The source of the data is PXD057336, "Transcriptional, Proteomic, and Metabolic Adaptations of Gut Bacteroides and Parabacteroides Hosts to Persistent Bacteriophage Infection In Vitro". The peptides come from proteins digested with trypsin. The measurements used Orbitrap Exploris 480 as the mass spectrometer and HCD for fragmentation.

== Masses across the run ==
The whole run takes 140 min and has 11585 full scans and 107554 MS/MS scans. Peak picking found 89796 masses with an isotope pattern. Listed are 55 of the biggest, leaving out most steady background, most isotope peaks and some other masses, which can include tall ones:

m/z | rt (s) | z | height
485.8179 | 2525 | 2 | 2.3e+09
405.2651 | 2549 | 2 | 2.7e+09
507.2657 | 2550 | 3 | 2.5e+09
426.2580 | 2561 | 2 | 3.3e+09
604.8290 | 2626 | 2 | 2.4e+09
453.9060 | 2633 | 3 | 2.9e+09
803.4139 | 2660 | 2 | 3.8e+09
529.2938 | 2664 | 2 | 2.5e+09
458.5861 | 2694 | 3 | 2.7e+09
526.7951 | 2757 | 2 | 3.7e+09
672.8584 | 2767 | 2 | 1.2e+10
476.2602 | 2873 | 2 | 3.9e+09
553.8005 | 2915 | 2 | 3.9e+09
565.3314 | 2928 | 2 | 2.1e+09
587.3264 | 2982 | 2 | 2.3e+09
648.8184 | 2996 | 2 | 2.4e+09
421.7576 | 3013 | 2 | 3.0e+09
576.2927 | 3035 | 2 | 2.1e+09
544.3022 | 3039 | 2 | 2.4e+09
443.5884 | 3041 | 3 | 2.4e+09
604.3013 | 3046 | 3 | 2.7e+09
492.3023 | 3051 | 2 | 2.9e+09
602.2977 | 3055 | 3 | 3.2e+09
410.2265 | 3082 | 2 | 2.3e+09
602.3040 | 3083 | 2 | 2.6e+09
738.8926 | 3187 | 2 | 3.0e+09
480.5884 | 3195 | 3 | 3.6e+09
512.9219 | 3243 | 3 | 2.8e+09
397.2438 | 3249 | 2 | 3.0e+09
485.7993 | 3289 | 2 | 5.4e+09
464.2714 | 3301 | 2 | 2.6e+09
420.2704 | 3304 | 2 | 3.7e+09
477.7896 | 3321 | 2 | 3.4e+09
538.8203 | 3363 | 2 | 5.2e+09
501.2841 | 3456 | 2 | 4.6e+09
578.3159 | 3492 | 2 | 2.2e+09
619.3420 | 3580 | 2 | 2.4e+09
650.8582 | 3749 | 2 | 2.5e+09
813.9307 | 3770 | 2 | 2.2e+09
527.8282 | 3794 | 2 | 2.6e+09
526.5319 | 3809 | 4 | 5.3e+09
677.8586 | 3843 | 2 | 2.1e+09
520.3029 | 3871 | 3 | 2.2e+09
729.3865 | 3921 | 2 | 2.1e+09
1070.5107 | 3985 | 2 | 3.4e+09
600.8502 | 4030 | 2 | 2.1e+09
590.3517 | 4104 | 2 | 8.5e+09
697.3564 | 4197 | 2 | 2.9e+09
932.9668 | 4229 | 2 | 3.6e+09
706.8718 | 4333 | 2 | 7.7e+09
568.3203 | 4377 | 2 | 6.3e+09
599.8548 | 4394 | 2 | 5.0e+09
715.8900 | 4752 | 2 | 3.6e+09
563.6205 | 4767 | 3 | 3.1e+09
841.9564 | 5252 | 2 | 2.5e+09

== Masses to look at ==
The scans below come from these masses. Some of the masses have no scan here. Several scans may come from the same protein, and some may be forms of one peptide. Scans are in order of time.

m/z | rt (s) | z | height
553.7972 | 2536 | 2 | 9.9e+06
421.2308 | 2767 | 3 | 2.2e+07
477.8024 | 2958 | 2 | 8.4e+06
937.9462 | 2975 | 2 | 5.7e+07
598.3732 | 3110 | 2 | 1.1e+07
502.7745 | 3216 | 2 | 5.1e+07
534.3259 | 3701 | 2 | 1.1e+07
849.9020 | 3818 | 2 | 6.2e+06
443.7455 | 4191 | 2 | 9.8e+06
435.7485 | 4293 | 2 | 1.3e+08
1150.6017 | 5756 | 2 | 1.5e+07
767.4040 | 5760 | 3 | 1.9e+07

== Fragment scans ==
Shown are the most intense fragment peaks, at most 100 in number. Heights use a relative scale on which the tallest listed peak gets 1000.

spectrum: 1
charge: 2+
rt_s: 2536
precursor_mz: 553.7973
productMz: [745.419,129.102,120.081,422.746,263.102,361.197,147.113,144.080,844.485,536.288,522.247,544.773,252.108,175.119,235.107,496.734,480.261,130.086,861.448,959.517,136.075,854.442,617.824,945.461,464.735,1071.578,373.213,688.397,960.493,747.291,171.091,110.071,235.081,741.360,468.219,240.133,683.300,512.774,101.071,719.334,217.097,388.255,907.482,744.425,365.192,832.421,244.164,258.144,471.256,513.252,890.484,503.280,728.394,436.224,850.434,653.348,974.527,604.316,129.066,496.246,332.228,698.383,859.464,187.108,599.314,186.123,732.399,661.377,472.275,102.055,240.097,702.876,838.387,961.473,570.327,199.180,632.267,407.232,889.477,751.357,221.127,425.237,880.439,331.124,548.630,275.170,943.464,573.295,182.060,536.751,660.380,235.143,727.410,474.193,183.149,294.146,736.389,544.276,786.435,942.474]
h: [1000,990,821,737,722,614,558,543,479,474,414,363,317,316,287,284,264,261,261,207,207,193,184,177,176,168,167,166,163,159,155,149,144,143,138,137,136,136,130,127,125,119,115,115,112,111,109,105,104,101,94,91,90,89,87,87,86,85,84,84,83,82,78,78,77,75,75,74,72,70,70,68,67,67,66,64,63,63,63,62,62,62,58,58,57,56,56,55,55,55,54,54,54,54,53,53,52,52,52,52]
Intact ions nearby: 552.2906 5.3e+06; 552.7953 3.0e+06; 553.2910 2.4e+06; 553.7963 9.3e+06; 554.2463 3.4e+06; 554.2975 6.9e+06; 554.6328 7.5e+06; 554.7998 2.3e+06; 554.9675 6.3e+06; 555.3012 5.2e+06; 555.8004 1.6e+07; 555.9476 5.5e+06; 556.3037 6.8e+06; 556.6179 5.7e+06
Assigned peaks:
147.113 → y1 +K
275.170 → y2 +Q
388.255 → y3 +I
503.280 → y4 +D
688.397 → y6 +GK
745.419 → y7 +G
373.213 → y7^2+
844.485 → y8 +V
422.746 → y8^2+
959.517 → y9 +D
480.261 → y9^2+
263.102 → b2 +FD
719.334 → b7
832.421 → b8 +I
129.102 → y1-H2O
130.086 → y1-NH3
258.144 → y2-NH3
727.410 → y7-H2O
728.394 → y7-NH3
471.256 → y9-H2O^2+
294.146 → b6-NH3^2+
942.474 → b9-H2O
235.107 → a2
101.071 → immonium Q
120.081 → immonium F
Putative IDs:
1. FDVGGKDIQK, firm
From: Alpha-2-macroglobulin (DWX27_17335, A0AAQ0LKN6, Bacteroides intestinalis)

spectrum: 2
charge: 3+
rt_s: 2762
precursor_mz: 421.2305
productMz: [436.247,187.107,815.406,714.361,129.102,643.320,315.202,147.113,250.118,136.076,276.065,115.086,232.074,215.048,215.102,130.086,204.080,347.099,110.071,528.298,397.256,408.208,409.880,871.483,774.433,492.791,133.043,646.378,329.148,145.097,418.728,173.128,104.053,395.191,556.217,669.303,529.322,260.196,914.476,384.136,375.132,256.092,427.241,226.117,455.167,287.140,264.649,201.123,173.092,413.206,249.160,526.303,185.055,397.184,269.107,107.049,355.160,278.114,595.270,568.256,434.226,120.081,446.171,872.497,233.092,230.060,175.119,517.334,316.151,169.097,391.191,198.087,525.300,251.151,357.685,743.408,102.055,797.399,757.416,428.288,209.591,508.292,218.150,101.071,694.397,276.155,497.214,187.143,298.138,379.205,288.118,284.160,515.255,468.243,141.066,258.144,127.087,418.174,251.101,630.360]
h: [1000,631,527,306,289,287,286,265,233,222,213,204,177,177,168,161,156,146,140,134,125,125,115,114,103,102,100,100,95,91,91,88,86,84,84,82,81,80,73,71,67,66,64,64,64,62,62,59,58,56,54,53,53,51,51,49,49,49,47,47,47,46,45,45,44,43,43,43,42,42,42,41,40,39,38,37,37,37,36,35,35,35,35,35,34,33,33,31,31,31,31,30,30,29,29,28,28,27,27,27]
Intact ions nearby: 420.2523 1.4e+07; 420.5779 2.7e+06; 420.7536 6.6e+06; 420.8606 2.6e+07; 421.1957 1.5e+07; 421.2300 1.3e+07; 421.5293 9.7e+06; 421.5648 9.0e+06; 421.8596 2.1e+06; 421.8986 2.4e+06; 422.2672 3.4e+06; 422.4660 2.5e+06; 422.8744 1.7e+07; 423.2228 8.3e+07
Assigned peaks:
147.113 → y1 +K
276.155 → y2 +E
517.334 → y4 +LK
646.378 → y5 +E
774.433 → y6 +Q
871.483 → y7 +P
436.247 → y7^2+
492.791 → y8^2+ +L
278.114 → b2 +NY
391.191 → b3 +L
129.102 → y1-H2O
130.086 → y1-NH3
258.144 → y2-H2O
757.416 → y6-NH3
379.205 → y6-NH3^2+
427.241 → y7-H2O^2+
250.118 → a2
355.160 → internal PQE
468.243 → internal LPQE
101.071 → immonium Q
102.055 → immonium E
136.076 → immonium Y
Putative IDs:
1. NYLPQELKEK, firm
From: Uncharacterized protein (HMPREF2531_01255, A0A139LQJ7, Bacteroides intestinalis)
Apparently also in the isolation window: AC[+57.0215]DVTADMHIK/3 at m/z 420.86, with b2 232.074, y2 260.196, b3 347.099, y3 397.256, b4 446.171, y4 528.298, y5 643.320, y6 714.361, y7 815.406, y8 914.476

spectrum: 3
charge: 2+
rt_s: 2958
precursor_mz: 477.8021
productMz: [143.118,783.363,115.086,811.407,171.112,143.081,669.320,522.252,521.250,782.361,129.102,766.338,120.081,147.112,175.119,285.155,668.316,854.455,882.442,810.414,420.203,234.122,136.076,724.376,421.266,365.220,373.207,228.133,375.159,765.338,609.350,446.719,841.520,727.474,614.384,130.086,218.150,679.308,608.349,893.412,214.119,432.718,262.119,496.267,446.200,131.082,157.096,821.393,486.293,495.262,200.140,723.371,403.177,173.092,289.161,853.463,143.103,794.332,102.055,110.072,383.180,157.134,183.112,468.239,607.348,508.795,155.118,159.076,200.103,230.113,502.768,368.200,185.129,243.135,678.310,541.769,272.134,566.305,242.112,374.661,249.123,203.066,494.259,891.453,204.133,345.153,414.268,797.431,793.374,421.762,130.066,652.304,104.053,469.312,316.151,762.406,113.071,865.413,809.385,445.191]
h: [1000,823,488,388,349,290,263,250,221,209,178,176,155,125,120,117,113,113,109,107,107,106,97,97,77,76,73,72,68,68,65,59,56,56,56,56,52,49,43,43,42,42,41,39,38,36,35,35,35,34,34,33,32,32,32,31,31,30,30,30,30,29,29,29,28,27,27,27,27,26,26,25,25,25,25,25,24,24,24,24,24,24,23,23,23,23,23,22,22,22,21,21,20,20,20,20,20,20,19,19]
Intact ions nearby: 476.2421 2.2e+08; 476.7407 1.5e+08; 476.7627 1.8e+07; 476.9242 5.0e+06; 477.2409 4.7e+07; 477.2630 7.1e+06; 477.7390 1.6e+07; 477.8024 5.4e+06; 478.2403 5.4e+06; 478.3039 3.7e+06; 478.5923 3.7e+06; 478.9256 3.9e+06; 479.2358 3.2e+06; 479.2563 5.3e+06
Assigned peaks:
147.112 → y1 +K
373.207 → y3 +PE
486.293 → y4 +L
614.384 → y5 +K
727.474 → y6 +L
841.520 → y7 +N
421.266 → y7^2+
228.133 → b2 +IN
469.312 → b4 +LK
129.102 → y1-H2O
130.086 → y1-NH3
200.140 → a2
102.055 → immonium E
Putative IDs:
1. INLKLPEK, good
From: Alpha-2-macroglobulin (DWX27_17335, A0AAQ0LKN6, Bacteroides intestinalis)

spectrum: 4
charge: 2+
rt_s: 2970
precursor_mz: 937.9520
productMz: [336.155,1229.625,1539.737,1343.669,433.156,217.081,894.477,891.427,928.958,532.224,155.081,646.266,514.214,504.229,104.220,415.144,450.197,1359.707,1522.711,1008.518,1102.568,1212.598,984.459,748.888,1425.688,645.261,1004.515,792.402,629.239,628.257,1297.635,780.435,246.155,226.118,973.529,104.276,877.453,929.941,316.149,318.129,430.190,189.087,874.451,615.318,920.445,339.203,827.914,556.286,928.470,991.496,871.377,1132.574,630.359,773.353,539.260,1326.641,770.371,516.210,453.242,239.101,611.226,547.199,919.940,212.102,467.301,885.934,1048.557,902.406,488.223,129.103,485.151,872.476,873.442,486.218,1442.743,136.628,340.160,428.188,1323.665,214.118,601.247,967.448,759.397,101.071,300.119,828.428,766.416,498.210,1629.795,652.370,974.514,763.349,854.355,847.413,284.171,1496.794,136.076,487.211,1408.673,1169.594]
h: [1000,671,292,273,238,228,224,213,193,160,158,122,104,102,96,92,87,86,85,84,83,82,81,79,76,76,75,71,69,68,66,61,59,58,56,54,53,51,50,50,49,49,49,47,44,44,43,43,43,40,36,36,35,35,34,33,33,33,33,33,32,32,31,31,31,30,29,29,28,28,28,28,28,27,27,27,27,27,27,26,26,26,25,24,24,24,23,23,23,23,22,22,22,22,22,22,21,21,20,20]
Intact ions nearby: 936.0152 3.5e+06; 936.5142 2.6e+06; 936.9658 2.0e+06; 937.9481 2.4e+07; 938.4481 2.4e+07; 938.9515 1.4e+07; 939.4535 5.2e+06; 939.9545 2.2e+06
Assigned peaks:
239.101 → y2 +GY
336.155 → y3 +P
450.197 → y4 +N
891.427 → y8
1004.515 → y9 +I
1132.574 → y10 +Q
1229.625 → y11 +P
615.318 → y11^2+
1343.669 → y12 +N
1442.743 → y13 +V
217.081 → b2 +SE
318.129 → b3 +T
433.156 → b4 +D
532.224 → b5 +V
646.266 → b6 +N
871.377 → b8 +PQ
984.459 → b9 +I
1297.635 → b12 +KGQ
1425.688 → b13 +Q
1539.737 → b14 +N
770.371 → b14^2+
847.413 → b16^2+ +PG
1212.598 → y11-NH3
1326.641 → y12-NH3
300.119 → b3-H2O
415.144 → b4-H2O
514.214 → b5-H2O
628.257 → b6-H2O
629.239 → b6-NH3
854.355 → b8-NH3
1408.673 → b13-NH3
1522.711 → b14-NH3
189.087 → a2
504.229 → a5
155.081 → internal PG
212.102 → internal NP
214.118 → internal VN
226.118 → internal PQ
316.149 → internal TDV
339.203 → internal PQI
340.160 → internal NPQ
428.188 → internal GQQN
430.190 → internal TDVN
453.242 → internal NPQI
101.071 → immonium Q
136.076 → immonium Y
Putative IDs:
1. SETDVNPQIKGQQNPGY, firm
From: RagB/SusD family nutrient uptake outer membrane protein (DWX27_11275, A0A415A730, Bacteroides intestinalis)
Apparently also in the isolation window: GYASHEKETLEGVVEAR/2 at m/z 937.96, with y2 246.155, y6 630.359, b6 645.261, y7 759.397, b7 773.353, y8 872.476, y9 973.529, y10 1102.568, y12 1359.707

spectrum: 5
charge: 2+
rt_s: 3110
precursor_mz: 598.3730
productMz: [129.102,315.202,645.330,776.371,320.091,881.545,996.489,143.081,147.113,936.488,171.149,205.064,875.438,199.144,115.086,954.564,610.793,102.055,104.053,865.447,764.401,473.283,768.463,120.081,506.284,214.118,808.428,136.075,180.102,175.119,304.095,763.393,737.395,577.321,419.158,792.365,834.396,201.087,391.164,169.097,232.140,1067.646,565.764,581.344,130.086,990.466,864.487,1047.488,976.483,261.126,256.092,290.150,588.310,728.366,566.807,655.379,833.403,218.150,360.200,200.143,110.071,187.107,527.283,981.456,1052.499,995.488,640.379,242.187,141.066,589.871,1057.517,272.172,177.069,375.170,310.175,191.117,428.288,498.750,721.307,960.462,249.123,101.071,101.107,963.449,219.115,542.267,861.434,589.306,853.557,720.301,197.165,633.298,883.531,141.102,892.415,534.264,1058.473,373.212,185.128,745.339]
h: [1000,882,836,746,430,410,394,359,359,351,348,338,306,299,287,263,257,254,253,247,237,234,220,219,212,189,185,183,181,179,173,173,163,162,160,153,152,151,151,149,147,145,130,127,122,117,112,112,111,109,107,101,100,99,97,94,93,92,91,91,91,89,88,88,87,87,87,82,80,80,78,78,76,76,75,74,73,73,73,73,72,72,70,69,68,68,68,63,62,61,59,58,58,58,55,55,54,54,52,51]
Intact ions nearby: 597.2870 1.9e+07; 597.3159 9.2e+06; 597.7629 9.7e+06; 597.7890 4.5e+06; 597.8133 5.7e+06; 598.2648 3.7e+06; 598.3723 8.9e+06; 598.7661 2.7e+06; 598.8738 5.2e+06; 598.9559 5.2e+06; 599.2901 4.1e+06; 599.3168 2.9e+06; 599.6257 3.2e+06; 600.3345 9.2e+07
Assigned peaks:
147.113 → y1 +K
218.150 → y2 +A
315.202 → y3 +P
428.288 → y4 +I
883.531 → y8
954.564 → y9 +A
1067.646 → y10 +L
242.187 → b2 +KL
655.379 → b6
768.463 → b7 +L
881.545 → b8 +I
129.102 → y1-H2O
130.086 → y1-NH3
101.107 → a1
853.557 → a8
102.055 → immonium E
Putative IDs:
1. KLAENVLIPAK, firm
From: Alpha-2-macroglobulin (DWX27_17335, A0AAQ0LKN6, Bacteroides intestinalis)
Apparently also in the isolation window: M[+15.9949]GDVMGDLQGR/2 at m/z 597.76, with y1 175.119, b2 205.064, y2 232.140, b3 320.091, y3 360.200, b4 419.158, y4 473.283, y5 588.310, y6 645.330, y7 776.371, y8 875.438, y9 990.466, y10 1047.488

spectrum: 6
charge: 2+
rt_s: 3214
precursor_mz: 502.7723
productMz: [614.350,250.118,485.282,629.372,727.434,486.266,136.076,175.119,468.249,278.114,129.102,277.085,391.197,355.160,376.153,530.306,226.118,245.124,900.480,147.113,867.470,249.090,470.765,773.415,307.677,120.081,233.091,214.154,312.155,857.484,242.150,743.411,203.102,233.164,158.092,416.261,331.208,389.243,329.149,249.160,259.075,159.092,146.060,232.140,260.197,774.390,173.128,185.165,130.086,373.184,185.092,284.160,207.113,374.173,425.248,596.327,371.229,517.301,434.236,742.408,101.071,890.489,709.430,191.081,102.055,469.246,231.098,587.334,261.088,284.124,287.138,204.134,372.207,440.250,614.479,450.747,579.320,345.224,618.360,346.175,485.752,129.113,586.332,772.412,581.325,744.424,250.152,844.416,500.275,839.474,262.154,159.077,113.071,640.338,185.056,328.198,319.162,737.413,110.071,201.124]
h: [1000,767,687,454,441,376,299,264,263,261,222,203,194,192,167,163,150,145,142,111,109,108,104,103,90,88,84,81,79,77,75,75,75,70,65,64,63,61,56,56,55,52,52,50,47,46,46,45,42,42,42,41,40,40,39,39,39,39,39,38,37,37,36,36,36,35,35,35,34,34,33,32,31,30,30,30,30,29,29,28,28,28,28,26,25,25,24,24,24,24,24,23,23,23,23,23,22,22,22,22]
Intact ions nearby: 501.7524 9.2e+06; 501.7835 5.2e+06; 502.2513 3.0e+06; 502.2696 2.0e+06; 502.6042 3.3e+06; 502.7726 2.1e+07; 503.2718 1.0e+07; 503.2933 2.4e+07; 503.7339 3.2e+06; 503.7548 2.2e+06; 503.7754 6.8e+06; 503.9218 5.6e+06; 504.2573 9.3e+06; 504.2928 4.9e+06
Against scan 2, the neutral mass is about 257.14 Da lighter. The peaks in common include scan 2's b2, b3 and y1. Shifted by that mass, divided by the ion's charge: scan 2's y4 to 260.197 (y2 here), y5 to 389.243 (y3 here), y6 to 517.301 (y4 here), y7 to 614.350 (y5 here), y7^2+ to 307.677 (y5^2+ here).
Assigned peaks:
147.113 → y1 +K
260.197 → y2 +L
389.243 → y3 +E
517.301 → y4 +Q
614.350 → y5 +P
307.677 → y5^2+
727.434 → y6 +L
890.489 → y7 +Y
278.114 → b2 +NY
391.197 → b3 +L
129.102 → y1-H2O
130.086 → y1-NH3
371.229 → y3-H2O
500.275 → y4-NH3
709.430 → y6-H2O
261.088 → b2-NH3
373.184 → b3-H2O
374.173 → b3-NH3
250.118 → a2
355.160 → internal PQE
101.071 → immonium Q
102.055 → immonium E
136.076 → immonium Y
Putative IDs:
1. NYLPQELK, firm
From: Uncharacterized protein (HMPREF2531_01255, A0A139LQJ7, Bacteroides intestinalis)
Apparently also in the isolation window: M[+15.9949]EVVNALGR/2 at m/z 502.76, with y1 175.119, y2 232.140, b2 277.085, y3 345.224, b3 376.153, y4 416.261, y5 530.306, y6 629.372, y8 857.484

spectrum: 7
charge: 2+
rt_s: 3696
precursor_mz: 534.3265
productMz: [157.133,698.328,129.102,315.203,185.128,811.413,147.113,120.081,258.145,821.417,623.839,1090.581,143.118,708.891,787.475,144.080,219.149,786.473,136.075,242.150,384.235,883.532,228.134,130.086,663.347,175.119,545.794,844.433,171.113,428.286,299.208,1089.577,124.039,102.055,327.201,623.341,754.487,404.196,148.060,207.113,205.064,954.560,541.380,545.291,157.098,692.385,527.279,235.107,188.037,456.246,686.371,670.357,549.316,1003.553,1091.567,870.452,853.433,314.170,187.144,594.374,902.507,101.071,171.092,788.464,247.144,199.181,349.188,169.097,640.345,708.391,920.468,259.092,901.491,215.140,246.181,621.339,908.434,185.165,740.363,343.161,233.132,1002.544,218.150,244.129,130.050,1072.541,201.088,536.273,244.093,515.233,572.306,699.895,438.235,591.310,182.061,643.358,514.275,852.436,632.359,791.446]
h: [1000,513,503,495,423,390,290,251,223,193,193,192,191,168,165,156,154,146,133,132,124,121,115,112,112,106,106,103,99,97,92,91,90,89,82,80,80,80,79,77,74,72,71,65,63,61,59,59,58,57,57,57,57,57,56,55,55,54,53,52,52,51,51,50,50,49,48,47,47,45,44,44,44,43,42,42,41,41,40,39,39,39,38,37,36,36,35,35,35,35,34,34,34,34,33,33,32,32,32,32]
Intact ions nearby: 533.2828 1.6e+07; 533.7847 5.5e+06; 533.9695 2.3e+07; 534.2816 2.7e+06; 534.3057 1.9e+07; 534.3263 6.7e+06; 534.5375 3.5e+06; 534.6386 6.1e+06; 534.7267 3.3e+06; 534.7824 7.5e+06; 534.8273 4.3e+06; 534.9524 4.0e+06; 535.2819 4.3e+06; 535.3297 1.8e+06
Against scan 5, this peptide measures about 128.09 Da lighter. The peaks in common include that scan's y1, y2, y3, y4, y8 and y9. Shifted by that mass: that scan's b6 to 527.279 (b5 here).
Assigned peaks:
147.113 → y1 +K
218.150 → y2 +A
315.203 → y3 +P
428.286 → y4 +I
754.487 → y7 +NVL
883.532 → y8 +E
954.560 → y9 +A
185.128 → b2 +LA
314.170 → b3 +E
527.279 → b5 +NV
129.102 → y1-H2O
130.086 → y1-NH3
623.341 → b6-NH3
157.133 → a2
327.201 → internal NVL
343.161 → internal ENV
456.246 → internal ENVL
102.055 → immonium E
Putative IDs:
1. LAENVLIPAK, firm
From: Alpha-2-macroglobulin (DWX27_17335, A0AAQ0LKN6, Bacteroides intestinalis)
Apparently also in the isolation window: AIGIGVSTDPTKDVVK/3 at m/z 533.97, with b3 242.150, y2 246.181, y7 786.473, y9 1002.544, y10 1089.577

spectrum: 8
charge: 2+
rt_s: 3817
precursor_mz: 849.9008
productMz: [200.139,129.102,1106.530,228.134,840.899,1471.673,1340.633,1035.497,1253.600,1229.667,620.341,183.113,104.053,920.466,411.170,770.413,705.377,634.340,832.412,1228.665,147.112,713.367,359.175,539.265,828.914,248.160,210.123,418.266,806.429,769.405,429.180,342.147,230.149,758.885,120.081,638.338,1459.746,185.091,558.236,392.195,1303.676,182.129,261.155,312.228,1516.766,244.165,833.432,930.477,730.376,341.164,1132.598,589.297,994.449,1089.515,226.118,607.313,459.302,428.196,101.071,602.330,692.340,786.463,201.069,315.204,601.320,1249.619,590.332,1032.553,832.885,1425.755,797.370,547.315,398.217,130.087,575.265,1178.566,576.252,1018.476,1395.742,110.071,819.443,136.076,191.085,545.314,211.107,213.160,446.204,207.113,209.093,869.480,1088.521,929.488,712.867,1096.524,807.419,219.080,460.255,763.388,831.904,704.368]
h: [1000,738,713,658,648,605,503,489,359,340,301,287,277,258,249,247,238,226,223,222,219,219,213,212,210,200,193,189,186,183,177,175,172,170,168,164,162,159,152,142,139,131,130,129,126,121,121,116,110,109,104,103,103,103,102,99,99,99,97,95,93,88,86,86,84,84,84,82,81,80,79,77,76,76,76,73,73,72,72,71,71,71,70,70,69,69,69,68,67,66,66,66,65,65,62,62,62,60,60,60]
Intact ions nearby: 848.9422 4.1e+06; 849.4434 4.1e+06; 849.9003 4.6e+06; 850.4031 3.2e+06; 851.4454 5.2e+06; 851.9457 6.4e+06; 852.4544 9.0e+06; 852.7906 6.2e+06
Assigned peaks:
147.112 → y1 +K
248.160 → y2 +T
418.266 → y4 +GL
634.340 → y6 +SE
705.377 → y7 +A
806.429 → y8 +T
920.466 → y9 +N
1035.497 → y10 +D
1106.530 → y11 +A
1253.600 → y12 +F
1340.633 → y13 +S
1471.673 → y14 +M
228.134 → b2 +QV
359.175 → b3 +M
446.204 → b4 +S
129.102 → y1-H2O
130.087 → y1-NH3
230.149 → y2-H2O
1018.476 → y10-NH3
1088.521 → y11-H2O
1089.515 → y11-NH3
210.123 → b2-H2O
211.107 → b2-NH3
341.164 → b3-H2O
342.147 → b3-NH3
428.196 → b4-H2O
429.180 → b4-NH3
575.265 → b5-H2O
576.252 → b5-NH3
101.071 → a1
200.139 → a2
840.899 → parent-H2O^2+
191.085 → internal MS-CO
201.069 → internal MS-H2O
219.080 → internal MS
104.053 → immonium M
120.081 → immonium F
Putative IDs:
1. QVMSFADNTASEGLTK, firm
From: Alpha-2-macroglobulin (DWX27_17335, A0AAQ0LKN6, Bacteroides intestinalis)

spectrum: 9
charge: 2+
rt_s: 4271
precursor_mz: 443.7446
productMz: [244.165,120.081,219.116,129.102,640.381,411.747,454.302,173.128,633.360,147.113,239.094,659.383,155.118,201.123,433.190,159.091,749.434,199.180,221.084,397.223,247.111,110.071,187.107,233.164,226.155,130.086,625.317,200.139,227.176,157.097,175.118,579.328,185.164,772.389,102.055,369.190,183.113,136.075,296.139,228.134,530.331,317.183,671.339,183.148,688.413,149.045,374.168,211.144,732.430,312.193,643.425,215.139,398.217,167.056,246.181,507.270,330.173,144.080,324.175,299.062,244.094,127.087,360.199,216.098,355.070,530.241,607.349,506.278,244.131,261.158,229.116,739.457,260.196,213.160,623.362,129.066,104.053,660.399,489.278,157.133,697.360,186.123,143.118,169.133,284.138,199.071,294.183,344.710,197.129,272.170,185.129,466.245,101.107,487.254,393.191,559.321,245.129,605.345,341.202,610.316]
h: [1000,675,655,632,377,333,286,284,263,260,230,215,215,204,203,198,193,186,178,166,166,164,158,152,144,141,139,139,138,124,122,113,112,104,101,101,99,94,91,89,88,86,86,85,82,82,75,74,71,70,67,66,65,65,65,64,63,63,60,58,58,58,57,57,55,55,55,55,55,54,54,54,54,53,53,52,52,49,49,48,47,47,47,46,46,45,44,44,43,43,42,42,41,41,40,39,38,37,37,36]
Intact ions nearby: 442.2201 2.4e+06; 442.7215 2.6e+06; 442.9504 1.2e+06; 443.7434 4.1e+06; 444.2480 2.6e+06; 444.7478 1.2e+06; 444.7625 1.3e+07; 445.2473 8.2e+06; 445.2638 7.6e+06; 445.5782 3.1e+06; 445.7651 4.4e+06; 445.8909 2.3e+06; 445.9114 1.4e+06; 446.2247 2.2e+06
Assigned peaks:
147.113 → y1 +K
244.165 → y2 +P
454.302 → y4 +PI
640.381 → y5 +W
247.111 → b2 +M[+15.9949]V
433.190 → b3 +W
530.241 → b4 +P
129.102 → y1-H2O
130.086 → y1-NH3
226.155 → y2-H2O
183.113 → b2-CH4SO
369.190 → b3-CH4SO
466.245 → b4-CH4SO
579.328 → b5-CH4SO
625.317 → b5-H2O
219.116 → a2
411.747 → parent-CH4SO^2+
397.223 → internal WPI
101.107 → immonium K
104.053 → immonium M
159.091 → immonium W
Putative IDs:
1. M[+15.9949]VWPIPK, firm
From: RagB/SusD family nutrient uptake outer membrane protein (DWX27_11275, A0A415A730, Bacteroides intestinalis)

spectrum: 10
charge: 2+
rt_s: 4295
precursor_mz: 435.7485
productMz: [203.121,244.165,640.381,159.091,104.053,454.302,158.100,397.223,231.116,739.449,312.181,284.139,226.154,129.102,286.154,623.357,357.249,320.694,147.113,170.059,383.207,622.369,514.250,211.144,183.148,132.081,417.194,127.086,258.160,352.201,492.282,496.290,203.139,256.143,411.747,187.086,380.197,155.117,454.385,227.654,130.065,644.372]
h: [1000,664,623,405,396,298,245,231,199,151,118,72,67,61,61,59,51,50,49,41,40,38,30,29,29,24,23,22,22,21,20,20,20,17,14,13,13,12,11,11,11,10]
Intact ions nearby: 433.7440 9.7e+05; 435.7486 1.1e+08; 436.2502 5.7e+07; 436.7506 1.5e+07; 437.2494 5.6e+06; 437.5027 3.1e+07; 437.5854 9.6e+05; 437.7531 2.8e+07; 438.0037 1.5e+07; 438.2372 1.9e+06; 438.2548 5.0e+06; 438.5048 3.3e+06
Compared with scan 9, the neutral mass is about 15.99 Da lighter. Recurring here: that scan's y1, y2, y4 and y5. Moved by the same mass: scan 9's b2 to 231.116, b3 to 417.194, b4 to 514.250.
Assigned peaks:
147.113 → y1 +K
244.165 → y2 +P
357.249 → y3 +I
454.302 → y4 +P
227.654 → y4^2+
640.381 → y5 +W
320.694 → y5^2+
739.449 → y6 +V
231.116 → b2 +MV
417.194 → b3 +W
514.250 → b4 +P
129.102 → y1-H2O
226.154 → y2-H2O
623.357 → y5-NH3
312.181 → y5-NH3^2+
203.121 → a2
183.148 → internal PI-CO
211.144 → internal PI
256.143 → internal WP-CO
258.160 → internal VW-CO
284.139 → internal WP
286.154 → internal VW
383.207 → internal VWP
397.223 → internal WPI
496.290 → internal VWPI
104.053 → immonium M
159.091 → immonium W
Putative IDs:
1. MVWPIPK, firm
From: RagB/SusD family nutrient uptake outer membrane protein (DWX27_11275, A0A415A730, Bacteroides intestinalis)

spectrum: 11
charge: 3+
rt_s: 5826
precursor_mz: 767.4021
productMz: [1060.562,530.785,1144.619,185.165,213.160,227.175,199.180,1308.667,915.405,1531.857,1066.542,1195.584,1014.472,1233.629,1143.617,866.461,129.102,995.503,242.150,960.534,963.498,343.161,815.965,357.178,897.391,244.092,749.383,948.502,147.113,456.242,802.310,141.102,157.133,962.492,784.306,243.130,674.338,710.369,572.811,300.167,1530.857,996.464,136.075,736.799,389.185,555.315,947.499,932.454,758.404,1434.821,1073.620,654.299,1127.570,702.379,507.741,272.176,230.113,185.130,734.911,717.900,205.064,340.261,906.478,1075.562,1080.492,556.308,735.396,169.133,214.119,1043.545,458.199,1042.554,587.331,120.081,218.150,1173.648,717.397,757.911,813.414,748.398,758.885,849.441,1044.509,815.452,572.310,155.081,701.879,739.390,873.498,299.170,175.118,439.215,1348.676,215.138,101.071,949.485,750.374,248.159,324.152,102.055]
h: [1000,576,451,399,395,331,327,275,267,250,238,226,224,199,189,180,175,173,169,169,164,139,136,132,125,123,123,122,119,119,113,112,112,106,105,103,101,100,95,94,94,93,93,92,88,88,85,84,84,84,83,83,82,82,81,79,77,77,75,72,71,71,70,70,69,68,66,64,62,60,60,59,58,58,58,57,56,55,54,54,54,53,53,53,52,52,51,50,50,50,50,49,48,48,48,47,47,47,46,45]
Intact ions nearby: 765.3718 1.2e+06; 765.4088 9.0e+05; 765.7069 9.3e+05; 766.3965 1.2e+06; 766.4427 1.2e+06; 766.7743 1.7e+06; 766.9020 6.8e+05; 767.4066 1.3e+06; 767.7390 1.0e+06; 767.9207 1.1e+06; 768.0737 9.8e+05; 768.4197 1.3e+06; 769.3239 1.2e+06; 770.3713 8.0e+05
Assigned peaks:
147.113 → y1 +K
248.159 → y2 +T
906.478 → y9
963.498 → y10 +G
1060.562 → y11 +P
530.785 → y11^2+
1173.648 → y12 +L
587.331 → y12^2+
802.310 → b8
915.405 → b9 +L
1014.472 → b10 +V
1127.570 → b11 +L
129.102 → y1-H2O
1042.554 → y11-H2O
1043.545 → y11-NH3
784.306 → b8-H2O
897.391 → b9-H2O
996.464 → b10-H2O
102.055 → a1
101.071 → immonium Q
Putative IDs:
1. EDATQDAALVLLPGGTNTTALTK, good
From: RagB/SusD family nutrient uptake outer membrane protein (DWX27_11275, A0A415A730, Bacteroides intestinalis)
Apparently also in the isolation window: AIGM[+15.9949]PVSIC[+57.0215]ELIGR/2 at m/z 766.40, with y1 175.118, b3 242.150, b4 389.185, y8 947.499, y10 1143.617

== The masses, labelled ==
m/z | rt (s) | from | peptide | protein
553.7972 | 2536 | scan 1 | FDVGGKDIQK | Alpha-2-macroglobulin (A0AAQ0LKN6)
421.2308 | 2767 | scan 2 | NYLPQELKEK | Uncharacterized protein (A0A139LQJ7)
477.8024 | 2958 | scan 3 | INLKLPEK | Alpha-2-macroglobulin (A0AAQ0LKN6)
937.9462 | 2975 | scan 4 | SETDVNPQIKGQQNPGY | RagB/SusD family nutrient uptake outer membrane protein (A0A415A730)
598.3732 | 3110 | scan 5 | KLAENVLIPAK | Alpha-2-macroglobulin (A0AAQ0LKN6)
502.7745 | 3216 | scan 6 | NYLPQELK | Uncharacterized protein (A0A139LQJ7)
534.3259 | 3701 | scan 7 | LAENVLIPAK | Alpha-2-macroglobulin (A0AAQ0LKN6)
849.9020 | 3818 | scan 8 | QVMSFADNTASEGLTK | Alpha-2-macroglobulin (A0AAQ0LKN6)
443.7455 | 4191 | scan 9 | M[+15.9949]VWPIPK | RagB/SusD family nutrient uptake outer membrane protein (A0A415A730)
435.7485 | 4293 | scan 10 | MVWPIPK | RagB/SusD family nutrient uptake outer membrane protein (A0A415A730)
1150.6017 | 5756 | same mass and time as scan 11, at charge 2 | EDATQDAALVLLPGGTNTTALTK | RagB/SusD family nutrient uptake outer membrane protein (A0A415A730)
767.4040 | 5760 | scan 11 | EDATQDAALVLLPGGTNTTALTK | RagB/SusD family nutrient uptake outer membrane protein (A0A415A730)

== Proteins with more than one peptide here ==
- Scans 1, 3, 5, 7 and 8: 5 peptides of Alpha-2-macroglobulin (DWX27_17335, A0AAQ0LKN6, Bacteroides intestinalis). These scans cover residues 236-246, 463-478, 628-637 and 742-749 of its 1872 residues.
- Scans 2 and 6: 2 peptides of Uncharacterized protein (HMPREF2531_01255, A0A139LQJ7, Bacteroides intestinalis). These scans cover residues 23-32 of its 112 residues.
- Scans 4, 9, 10 and 11: 3 peptides of RagB/SusD family nutrient uptake outer membrane protein (DWX27_11275, A0A415A730, Bacteroides intestinalis). These scans cover residues 471-493 and 500-523 of its 523 residues.